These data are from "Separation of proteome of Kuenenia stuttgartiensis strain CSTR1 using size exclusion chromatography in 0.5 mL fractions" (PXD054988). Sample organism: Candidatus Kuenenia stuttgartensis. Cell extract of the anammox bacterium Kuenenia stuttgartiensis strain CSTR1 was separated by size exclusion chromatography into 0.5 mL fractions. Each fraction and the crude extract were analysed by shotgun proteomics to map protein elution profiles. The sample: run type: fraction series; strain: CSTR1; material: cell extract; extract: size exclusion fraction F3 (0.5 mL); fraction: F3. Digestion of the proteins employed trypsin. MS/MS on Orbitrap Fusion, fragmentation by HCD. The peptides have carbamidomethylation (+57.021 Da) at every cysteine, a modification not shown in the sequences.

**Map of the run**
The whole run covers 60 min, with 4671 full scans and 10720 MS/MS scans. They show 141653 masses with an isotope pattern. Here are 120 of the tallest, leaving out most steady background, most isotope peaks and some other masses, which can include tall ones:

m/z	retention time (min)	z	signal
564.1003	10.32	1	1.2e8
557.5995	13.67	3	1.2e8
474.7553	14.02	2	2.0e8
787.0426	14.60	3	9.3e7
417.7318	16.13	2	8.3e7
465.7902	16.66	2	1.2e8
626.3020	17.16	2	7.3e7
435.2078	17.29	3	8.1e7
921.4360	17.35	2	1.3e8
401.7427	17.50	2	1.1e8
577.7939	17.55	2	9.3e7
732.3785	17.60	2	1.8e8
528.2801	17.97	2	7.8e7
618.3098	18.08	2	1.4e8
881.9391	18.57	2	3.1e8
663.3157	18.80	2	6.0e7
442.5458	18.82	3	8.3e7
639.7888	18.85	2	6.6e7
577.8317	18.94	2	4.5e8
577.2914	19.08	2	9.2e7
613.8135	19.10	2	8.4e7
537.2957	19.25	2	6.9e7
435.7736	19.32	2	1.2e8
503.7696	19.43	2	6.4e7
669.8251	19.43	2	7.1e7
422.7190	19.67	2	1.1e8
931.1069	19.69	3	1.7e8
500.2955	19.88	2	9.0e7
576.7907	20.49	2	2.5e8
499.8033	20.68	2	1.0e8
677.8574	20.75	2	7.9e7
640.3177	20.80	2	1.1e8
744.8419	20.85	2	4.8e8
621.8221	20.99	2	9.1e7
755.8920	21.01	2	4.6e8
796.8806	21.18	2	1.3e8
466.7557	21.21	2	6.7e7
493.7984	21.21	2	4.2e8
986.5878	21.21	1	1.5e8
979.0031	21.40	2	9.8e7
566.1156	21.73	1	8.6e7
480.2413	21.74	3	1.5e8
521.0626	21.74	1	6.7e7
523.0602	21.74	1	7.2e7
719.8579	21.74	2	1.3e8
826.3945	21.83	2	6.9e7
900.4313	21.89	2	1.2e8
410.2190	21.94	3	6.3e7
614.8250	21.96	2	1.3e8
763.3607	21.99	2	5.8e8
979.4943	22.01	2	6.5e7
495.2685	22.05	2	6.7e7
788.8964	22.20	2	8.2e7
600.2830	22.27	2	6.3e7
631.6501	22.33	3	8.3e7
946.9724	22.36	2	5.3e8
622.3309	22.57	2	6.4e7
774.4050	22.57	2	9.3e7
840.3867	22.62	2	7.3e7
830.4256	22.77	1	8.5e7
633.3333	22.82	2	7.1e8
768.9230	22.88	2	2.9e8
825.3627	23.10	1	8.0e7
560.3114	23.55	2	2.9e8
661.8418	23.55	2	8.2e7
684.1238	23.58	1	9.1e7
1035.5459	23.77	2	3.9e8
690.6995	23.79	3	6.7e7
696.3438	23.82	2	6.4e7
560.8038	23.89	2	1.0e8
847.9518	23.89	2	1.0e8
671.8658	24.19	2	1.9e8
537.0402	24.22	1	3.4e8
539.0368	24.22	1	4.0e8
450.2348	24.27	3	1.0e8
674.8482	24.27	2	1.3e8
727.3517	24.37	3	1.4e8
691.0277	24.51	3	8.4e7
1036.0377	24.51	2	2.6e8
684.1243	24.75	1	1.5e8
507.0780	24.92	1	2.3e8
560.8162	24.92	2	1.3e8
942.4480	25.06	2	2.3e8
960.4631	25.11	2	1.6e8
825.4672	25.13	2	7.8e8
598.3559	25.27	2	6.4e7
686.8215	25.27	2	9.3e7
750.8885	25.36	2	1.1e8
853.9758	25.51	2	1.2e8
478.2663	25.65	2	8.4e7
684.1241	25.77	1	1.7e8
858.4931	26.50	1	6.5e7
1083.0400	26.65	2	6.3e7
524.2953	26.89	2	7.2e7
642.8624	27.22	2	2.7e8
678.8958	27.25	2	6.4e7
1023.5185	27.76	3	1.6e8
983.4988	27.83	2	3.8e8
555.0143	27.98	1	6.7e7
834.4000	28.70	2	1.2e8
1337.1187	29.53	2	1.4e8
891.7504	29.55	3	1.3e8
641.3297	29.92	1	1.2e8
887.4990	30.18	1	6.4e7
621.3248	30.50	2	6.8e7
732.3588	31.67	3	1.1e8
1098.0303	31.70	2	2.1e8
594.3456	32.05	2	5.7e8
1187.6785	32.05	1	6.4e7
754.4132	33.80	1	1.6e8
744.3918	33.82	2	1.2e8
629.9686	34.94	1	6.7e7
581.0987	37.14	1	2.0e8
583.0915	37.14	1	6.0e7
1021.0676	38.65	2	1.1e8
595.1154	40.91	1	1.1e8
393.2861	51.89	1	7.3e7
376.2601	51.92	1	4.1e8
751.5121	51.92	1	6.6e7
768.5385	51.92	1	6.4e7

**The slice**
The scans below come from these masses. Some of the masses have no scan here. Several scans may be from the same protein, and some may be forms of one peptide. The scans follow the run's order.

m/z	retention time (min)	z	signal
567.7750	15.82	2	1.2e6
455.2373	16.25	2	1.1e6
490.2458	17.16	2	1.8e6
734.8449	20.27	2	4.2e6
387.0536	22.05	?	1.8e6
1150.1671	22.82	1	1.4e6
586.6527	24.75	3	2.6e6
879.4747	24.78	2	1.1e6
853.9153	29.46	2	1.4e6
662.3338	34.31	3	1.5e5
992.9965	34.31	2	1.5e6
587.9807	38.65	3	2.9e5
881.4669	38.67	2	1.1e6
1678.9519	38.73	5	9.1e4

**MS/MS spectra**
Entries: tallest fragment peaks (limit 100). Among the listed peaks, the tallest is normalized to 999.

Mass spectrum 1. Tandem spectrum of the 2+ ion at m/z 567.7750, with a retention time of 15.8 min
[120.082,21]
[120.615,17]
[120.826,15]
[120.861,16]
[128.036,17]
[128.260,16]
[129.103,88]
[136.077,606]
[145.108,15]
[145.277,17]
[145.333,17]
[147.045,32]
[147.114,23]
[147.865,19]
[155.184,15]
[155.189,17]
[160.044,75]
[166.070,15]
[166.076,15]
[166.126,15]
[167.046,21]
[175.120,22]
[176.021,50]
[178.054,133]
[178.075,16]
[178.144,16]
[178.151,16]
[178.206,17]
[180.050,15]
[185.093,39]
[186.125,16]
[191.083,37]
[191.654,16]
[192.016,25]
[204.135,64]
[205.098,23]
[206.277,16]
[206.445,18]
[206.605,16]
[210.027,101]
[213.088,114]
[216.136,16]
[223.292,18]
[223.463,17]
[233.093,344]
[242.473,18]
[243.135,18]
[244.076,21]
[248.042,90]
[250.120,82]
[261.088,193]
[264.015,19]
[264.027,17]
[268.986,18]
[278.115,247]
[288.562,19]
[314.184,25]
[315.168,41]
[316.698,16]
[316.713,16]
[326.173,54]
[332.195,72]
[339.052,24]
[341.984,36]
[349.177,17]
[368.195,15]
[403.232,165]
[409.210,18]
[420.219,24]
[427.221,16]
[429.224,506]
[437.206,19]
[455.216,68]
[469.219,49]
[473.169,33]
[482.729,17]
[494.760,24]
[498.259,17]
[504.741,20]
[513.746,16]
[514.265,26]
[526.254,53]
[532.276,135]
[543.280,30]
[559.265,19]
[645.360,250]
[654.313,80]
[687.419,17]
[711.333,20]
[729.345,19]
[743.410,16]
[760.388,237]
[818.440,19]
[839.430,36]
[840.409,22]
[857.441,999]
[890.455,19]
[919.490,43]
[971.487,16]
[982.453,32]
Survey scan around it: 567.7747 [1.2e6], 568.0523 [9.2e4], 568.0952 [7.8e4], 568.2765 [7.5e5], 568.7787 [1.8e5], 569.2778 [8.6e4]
Interpretation: YNPDLEAQGK
Conf.: 99%
Peak labels:
857.441,y8
136.077,Y immonium
429.224,y8++
645.360,y6
278.115,b2
760.388,y7
261.088,b2-NH3
403.232,y4
532.276,y5
213.088,int PD
129.103,y1-H2O
250.120,a2
654.313,int PDLEAQ
332.195,y3
455.216,int PDLE
204.135,y2
326.173,int PDL
526.254,int PDLEA
315.168,y3-NH3
185.093,int PD-CO
839.430,y8-H2O
473.169,b4-NH3
514.265,y5-H2O
314.184,y3-H2O
420.219,y8-H2O++
147.114,y1
840.409,y8-NH3
559.265,precursor-NH3++
243.135,int LE
186.125,y2-H2O
971.487,y9

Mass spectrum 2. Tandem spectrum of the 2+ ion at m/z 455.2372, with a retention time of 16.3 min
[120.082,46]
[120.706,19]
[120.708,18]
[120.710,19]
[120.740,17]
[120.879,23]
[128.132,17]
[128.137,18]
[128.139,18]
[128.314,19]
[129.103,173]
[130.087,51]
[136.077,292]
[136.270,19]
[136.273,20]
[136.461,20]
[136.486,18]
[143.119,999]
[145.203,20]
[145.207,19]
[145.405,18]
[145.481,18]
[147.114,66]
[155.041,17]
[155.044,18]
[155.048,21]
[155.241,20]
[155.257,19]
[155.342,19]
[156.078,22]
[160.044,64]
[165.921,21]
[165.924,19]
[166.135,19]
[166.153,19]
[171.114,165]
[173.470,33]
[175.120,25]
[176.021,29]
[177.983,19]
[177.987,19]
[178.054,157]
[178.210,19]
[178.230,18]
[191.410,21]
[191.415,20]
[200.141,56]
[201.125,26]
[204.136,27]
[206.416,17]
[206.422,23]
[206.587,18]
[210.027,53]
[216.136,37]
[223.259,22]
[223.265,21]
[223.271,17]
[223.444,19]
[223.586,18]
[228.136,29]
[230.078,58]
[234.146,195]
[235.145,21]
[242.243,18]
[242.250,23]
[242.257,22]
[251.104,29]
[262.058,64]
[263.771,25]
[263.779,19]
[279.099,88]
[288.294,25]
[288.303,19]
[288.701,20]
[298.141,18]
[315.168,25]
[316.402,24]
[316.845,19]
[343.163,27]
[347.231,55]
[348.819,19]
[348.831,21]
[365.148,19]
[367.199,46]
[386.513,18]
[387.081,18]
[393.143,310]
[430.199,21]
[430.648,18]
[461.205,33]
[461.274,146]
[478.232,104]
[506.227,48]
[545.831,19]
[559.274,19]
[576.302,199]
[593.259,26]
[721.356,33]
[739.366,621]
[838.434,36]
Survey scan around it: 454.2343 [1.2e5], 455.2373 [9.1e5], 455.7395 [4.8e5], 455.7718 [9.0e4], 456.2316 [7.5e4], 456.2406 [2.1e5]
Interpretation: AVYDNISK
Conf.: 99%
Peak labels:
143.119,a2
739.366,y6
393.143,int YDN
136.077,Y immonium
576.302,y5
234.146,y2
129.103,y1-H2O
171.114,b2
461.274,y4
279.099,int YD
147.114,y1
230.078,int DN
200.141,int NI-CO
347.231,y3
130.087,y1-NH3
506.227,int YDNI
216.136,y2-H2O
838.434,y7
721.356,y6-H2O
228.136,int NI
251.104,int YD-CO
343.163,int DNI
201.125,int IS
315.168,int NIS
430.199,int DNIS
559.274,y5-NH3

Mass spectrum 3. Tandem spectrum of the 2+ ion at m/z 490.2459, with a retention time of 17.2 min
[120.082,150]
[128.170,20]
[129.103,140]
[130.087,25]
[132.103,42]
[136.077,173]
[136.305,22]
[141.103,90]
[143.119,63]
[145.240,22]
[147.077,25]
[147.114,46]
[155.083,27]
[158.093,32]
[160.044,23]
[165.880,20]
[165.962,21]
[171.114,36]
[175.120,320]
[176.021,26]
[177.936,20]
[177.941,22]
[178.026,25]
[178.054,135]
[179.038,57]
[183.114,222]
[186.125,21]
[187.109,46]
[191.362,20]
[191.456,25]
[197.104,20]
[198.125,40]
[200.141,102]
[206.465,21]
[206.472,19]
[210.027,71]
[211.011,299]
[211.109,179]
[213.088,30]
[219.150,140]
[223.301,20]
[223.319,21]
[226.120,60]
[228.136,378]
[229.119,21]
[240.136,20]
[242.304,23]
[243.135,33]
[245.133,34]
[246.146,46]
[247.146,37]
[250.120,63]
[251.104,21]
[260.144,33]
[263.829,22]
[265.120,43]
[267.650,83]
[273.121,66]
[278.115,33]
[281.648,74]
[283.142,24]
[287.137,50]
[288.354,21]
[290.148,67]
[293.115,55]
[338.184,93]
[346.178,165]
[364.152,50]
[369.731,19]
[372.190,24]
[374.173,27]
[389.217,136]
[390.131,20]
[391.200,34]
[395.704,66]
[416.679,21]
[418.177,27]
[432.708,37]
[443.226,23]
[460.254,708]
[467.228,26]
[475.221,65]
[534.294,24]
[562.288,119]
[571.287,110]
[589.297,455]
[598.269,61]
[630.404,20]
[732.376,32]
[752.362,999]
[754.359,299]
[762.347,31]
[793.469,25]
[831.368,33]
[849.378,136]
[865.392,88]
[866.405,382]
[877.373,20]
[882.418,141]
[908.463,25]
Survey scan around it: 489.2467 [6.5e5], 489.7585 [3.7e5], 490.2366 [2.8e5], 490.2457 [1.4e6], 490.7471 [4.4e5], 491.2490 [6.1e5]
Interpretation: LNYEAVDR
Conf.: 99%
Peak labels:
752.362,y6
460.254,y4
589.297,y5
866.405,y7
228.136,b2
175.120,y1
211.109,b2-NH3
136.077,Y immonium
389.217,y3
849.378,y7-NH3
571.287,y5-H2O
200.141,a2
290.148,y2
273.121,y2-NH3
143.119,int AV-CO
250.120,int NY-CO
293.115,int YE
364.152,int YEA
265.120,int YE-CO
171.114,int AV
391.200,b3
278.115,int NY
158.093,y1-NH3
374.173,b3-NH3
372.190,y3-NH3
443.226,y4-NH3

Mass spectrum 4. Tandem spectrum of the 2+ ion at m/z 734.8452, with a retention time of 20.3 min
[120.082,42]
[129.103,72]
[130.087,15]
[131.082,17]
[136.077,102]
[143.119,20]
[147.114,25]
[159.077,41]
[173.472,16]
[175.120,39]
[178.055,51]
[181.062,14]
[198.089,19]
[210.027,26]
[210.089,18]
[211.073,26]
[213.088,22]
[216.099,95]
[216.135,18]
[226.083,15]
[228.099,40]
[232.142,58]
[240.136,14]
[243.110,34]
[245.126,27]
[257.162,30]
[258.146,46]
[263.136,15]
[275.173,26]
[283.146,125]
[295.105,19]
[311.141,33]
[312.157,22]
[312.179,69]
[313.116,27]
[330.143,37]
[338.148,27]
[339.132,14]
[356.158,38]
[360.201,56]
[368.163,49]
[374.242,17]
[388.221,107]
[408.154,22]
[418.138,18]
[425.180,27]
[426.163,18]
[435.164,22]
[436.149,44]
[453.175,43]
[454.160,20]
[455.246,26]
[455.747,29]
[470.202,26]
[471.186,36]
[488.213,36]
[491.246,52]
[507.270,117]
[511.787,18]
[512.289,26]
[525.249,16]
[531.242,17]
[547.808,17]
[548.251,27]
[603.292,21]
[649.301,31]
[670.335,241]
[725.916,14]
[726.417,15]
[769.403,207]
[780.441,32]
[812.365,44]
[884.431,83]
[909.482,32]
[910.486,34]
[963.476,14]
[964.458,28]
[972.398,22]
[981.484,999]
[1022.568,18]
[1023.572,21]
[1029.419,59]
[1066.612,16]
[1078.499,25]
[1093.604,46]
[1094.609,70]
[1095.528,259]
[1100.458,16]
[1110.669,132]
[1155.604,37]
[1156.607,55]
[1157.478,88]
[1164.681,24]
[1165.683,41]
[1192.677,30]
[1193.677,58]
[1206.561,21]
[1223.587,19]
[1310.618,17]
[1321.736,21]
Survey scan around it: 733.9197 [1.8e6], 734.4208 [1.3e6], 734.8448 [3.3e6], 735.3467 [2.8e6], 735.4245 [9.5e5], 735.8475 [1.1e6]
Interpretation: GTSQNPDVYFQGR
Conf.: 99%
Peak labels:
981.484,y8
1095.528,y9
670.335,y5
769.403,y6
283.146,int YF-CO
507.270,y4
136.077,Y immonium
216.099,int SQ
884.431,y7
232.142,y2
360.201,y3
491.246,y8++
120.082,F immonium
159.077,b2
228.099,b3-H2O
175.120,y1
356.158,b4-H2O
330.143,int SQN
471.186,b5-NH3
488.213,b5
243.110,int QN
311.141,int YF
964.458,y8-NH3
470.202,b5-H2O
1078.499,y9-NH3
312.157,int PDV
213.088,int PD
603.292,y10-H2O++
1206.561,y10-NH3
198.089,int SQ-H2O
1223.587,y10
131.082,a2
1310.618,y11
963.476,y8-H2O

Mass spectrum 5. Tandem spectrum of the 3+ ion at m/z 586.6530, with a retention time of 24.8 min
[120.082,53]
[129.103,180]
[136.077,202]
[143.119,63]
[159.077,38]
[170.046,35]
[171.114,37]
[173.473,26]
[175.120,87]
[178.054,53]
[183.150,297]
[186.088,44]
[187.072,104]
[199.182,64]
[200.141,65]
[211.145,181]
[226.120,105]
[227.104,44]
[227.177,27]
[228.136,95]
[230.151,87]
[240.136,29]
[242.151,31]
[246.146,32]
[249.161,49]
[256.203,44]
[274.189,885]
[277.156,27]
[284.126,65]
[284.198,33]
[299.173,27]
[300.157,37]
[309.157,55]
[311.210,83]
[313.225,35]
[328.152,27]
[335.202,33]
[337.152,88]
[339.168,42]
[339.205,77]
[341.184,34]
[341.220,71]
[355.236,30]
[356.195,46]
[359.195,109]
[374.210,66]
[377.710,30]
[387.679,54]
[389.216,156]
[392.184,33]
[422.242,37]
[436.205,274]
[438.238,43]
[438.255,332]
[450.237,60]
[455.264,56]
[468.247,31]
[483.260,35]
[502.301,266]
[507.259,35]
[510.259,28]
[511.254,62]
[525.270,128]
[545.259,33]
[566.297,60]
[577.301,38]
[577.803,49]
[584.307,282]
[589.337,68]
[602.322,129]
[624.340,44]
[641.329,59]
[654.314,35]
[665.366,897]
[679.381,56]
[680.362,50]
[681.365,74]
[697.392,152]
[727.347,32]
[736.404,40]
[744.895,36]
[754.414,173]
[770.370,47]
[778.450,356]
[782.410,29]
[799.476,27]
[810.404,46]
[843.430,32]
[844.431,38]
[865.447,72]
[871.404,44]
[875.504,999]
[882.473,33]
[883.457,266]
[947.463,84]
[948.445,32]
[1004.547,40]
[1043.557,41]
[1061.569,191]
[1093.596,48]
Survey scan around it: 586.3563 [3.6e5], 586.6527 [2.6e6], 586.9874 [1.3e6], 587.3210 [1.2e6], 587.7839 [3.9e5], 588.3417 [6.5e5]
Interpretation: TKEPGAIGEPLYLDVR
Conf.: 99%
Peak labels:
875.504,y7
665.366,y5
274.189,y2
778.450,y6
438.255,y7++
183.150,int PL-CO
584.307,b6
883.457,b9
502.301,y4
136.077,Y immonium
1061.569,y9
211.145,int PL
754.414,b8
389.216,y3
697.392,b7
602.322,int PLYLD
525.270,int PGAIGE
359.195,b3
226.120,int PGA
187.072,int GE
230.151,b2
175.120,y1
339.205,int PGAI
865.447,b9-H2O
374.210,int PLY
284.126,int EPG
143.119,int IG-CO
566.297,b6-H2O
679.381,b7-H2O
680.362,b7-NH3
249.161,int LY-CO
1093.596,b11
227.104,int EP
438.238,b4-H2O
1043.557,y9-H2O
736.404,b8-H2O
1004.547,y8
159.077,int GE-CO
300.157,int IGE
171.114,int IG
341.184,b3-H2O
392.184,int YLD
242.151,int GAI
377.710,b8++
299.173,int GAIG
277.156,int LY

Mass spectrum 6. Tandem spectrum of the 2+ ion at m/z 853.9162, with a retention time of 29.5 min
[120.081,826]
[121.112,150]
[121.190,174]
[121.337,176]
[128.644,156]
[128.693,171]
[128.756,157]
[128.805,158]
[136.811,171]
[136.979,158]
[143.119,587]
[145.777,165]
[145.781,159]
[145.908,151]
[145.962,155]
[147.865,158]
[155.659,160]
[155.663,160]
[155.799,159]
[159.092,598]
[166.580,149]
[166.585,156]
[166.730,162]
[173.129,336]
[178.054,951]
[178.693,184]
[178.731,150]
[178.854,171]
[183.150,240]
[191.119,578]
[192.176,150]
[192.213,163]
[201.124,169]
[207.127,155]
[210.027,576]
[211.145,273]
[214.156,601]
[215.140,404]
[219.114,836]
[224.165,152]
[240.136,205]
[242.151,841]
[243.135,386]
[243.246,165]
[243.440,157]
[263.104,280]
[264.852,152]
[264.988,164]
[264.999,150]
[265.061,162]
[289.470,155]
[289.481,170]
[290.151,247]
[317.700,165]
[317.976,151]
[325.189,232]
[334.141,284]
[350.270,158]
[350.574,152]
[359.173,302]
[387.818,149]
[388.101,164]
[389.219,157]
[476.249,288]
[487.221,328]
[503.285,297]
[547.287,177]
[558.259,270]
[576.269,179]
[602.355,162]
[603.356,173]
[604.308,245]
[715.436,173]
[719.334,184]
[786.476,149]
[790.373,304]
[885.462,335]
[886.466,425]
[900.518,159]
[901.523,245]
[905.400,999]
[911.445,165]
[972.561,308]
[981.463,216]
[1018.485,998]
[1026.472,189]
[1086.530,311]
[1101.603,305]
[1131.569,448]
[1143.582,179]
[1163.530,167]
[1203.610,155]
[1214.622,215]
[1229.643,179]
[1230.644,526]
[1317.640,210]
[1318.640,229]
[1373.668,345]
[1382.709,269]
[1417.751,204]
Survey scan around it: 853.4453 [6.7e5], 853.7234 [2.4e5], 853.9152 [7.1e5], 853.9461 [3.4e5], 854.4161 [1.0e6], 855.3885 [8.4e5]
Interpretation: ELFDALIDADQSNQK
Conf.: 99%
Peak labels:
905.400,y8
1018.485,y9
120.081,F immonium
1131.569,y10
215.140,a2
243.135,b2
487.221,b4-H2O
790.373,y7
476.249,y4
334.141,int FDA
558.259,b5-H2O
604.308,y5
1318.640,y12 M+1
1317.640,y12
719.334,y6
576.269,b5
389.219,y3
Likely also present: AFASVEEANALVNEIK (2+), giving b2 219.114, b3 290.151, y4 503.285, y5 602.355, y6 715.436, y7 786.476, y8 900.518, y11 1229.643

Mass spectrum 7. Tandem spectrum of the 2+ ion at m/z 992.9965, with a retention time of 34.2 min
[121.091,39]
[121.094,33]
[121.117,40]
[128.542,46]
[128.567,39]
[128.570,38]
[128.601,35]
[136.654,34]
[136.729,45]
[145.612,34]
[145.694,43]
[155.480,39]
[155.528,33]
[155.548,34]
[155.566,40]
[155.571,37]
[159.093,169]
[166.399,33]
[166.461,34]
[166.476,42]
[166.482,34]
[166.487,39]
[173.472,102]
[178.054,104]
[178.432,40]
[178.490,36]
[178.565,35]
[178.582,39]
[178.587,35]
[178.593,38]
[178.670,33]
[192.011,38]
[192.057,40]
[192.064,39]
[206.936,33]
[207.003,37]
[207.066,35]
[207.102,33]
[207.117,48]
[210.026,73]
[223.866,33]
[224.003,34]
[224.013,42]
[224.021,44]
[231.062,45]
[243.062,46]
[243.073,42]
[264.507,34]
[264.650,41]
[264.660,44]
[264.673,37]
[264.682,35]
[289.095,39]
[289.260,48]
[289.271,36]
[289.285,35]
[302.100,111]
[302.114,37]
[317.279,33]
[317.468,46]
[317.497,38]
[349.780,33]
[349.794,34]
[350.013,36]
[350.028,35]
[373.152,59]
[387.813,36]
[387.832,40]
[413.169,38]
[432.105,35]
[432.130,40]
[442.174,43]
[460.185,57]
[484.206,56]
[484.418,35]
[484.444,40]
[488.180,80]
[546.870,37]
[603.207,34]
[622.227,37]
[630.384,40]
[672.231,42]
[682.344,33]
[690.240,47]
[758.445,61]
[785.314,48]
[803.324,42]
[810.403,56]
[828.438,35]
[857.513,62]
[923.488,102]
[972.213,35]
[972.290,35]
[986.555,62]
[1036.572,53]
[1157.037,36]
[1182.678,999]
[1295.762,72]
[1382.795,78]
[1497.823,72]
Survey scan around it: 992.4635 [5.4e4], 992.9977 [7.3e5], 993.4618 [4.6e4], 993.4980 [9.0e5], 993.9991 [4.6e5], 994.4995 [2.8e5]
Interpretation: DDAWDSLPVEVQEQLIK
Conf.: 99%
Peak labels:
1182.678,y10
159.093,W immonium
302.100,b3
488.180,b4
1382.795,y12
1497.823,y13
1295.762,y11
986.555,y8
857.513,y7
758.445,y6
373.152,int DAW
460.185,a4
785.314,b7-H2O
690.240,b6
231.062,b2
672.231,b6-H2O
803.324,b7
630.384,y5
603.207,b5
682.344,int PVEVQE

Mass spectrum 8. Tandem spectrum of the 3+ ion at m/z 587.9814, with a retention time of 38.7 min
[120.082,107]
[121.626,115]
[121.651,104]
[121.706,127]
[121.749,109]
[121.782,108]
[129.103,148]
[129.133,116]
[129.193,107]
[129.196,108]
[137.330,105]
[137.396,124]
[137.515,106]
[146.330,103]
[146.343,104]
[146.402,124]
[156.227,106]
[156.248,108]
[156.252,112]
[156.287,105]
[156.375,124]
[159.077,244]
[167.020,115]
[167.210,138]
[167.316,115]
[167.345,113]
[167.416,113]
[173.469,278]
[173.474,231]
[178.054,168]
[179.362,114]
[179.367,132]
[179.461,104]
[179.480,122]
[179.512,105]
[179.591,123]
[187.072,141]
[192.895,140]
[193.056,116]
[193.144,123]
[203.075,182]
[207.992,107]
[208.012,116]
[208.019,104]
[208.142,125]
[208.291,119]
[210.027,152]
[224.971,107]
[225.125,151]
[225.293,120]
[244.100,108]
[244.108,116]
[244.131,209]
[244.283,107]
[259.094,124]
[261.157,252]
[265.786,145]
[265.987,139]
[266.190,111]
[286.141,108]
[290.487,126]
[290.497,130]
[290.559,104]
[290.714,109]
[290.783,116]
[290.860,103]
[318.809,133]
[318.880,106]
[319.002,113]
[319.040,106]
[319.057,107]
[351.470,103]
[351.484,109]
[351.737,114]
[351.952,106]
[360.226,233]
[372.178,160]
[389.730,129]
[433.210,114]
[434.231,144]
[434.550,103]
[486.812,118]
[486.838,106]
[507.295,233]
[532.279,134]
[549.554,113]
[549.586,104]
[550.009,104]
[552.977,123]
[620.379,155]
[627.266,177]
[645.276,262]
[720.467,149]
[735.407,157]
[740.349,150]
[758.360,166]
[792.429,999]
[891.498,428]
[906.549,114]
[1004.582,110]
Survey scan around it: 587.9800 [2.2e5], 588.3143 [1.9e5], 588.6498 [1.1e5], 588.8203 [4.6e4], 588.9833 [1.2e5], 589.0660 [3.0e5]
Interpretation: DASIEELLVGDLFVNK
Conf.: 99%
Peak labels:
792.429,y7
891.498,y8
645.276,b6
261.157,y2
159.077,a2
360.226,y3
507.295,y4
244.131,y2-NH3
627.266,b6-H2O
758.360,b7
372.178,int IEE
735.407,y6
620.379,y5
740.349,b7-H2O
129.103,y1-H2O
187.072,b2
433.210,int GDLF
1004.582,y9
286.141,int GDL
120.082,F immonium

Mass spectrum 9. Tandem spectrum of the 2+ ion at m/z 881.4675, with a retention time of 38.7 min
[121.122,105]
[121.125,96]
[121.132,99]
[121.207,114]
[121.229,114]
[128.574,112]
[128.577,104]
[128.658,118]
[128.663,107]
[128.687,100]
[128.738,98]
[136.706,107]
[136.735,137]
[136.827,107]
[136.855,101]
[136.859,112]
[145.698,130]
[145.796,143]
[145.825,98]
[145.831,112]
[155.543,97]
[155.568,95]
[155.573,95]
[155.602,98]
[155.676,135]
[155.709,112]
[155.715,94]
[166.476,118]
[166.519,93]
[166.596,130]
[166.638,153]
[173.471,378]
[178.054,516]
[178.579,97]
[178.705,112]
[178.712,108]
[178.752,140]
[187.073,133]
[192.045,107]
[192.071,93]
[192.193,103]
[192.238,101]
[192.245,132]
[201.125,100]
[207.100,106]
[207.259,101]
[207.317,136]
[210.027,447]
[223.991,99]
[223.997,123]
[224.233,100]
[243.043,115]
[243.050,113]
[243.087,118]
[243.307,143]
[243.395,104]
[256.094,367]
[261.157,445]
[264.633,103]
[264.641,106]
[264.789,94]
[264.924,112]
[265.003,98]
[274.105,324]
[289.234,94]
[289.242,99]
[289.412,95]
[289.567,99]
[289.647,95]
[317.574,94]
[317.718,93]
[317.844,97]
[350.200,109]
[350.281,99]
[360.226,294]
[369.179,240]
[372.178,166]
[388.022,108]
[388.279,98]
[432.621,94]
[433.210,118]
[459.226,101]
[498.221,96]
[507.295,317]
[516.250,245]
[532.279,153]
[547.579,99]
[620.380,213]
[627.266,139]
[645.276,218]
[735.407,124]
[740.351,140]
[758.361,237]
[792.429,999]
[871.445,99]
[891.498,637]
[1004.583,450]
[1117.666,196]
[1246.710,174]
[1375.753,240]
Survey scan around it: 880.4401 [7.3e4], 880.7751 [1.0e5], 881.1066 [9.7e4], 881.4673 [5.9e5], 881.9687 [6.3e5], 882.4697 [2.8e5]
The same neutral mass as scan 8, at another charge and at about the same time. The peaks in common include that scan's y2, y3, y4, y5, y6, y7, y8 and y9.
Interpretation: DASIEELLVGDLFVNK
Conf.: 99%
Peak labels:
792.429,y7
891.498,y8
1004.583,y9
261.157,y2
256.094,b3-H2O
274.105,b3
507.295,y4
360.226,y3
369.179,b4-H2O
1375.753,y12
758.361,b7
645.276,b6
620.380,y5
1117.666,y10
1246.710,y11
372.178,int IEE
740.351,b7-H2O
627.266,b6-H2O
187.073,b2
735.407,y6
433.210,int GDLF
871.445,b8
498.221,b5-H2O

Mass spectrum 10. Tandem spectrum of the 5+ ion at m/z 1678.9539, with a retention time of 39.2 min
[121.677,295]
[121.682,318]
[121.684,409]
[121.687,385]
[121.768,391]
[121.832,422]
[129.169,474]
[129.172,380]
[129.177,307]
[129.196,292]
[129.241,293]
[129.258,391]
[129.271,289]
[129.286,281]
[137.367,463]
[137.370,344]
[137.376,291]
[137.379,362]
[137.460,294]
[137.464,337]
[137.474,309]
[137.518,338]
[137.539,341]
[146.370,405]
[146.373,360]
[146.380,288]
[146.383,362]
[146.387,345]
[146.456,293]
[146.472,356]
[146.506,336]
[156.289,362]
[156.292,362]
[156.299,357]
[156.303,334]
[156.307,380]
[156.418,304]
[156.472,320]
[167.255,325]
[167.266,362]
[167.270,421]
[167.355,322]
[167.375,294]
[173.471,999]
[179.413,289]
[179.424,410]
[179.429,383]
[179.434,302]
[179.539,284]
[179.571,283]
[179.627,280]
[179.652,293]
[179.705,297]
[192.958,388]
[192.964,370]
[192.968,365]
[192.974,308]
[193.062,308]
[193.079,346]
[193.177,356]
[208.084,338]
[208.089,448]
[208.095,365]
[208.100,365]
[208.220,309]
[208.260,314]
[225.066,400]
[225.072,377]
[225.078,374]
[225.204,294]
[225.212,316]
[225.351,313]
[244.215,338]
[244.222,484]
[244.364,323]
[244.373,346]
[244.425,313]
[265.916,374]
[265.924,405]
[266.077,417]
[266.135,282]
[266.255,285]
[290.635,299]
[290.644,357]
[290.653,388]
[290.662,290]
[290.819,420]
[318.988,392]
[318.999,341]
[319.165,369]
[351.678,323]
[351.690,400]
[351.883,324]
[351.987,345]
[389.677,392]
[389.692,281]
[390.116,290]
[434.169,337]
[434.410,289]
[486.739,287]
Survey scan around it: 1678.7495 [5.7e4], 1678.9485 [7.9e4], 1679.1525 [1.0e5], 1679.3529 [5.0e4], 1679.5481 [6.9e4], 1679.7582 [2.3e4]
Interpretation: no reliable match

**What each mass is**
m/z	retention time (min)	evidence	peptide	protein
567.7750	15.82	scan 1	YNPDLEAQGK	nifJ
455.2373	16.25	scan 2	AVYDNISK	nifJ
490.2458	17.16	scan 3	LNYEAVDR	nifJ
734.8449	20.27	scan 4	GTSQNPDVYFQGR	nifJ
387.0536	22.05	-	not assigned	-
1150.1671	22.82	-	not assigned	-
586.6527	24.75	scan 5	TKEPGAIGEPLYLDVR	nifJ
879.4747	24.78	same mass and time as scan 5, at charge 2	TKEPGAIGEPLYLDVR	nifJ
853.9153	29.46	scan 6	ELFDALIDADQSNQK	nifJ
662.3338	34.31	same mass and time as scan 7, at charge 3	DDAWDSLPVEVQEQLIK	nifJ
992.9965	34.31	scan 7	DDAWDSLPVEVQEQLIK	nifJ
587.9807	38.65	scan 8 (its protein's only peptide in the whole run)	DASIEELLVGDLFVNK	Putative membrane protein (Q1Q2M3) (rests on one peptide)
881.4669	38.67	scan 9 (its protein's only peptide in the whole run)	DASIEELLVGDLFVNK	Putative membrane protein (Q1Q2M3) (rests on one peptide)
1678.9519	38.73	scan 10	not assigned	-

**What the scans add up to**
- Scans 1, 2, 3, 4, 5, 6 and 7: 7 peptides of Pyruvate:ferredoxin (Flavodoxin) oxidoreductase (nifJ, Q1Q552, Kuenenia stuttgartiensis). These scans cover residues 217-229, 330-345, 384-391, 526-542, 607-614, 927-941 and 1122-1131 of its 1192 residues.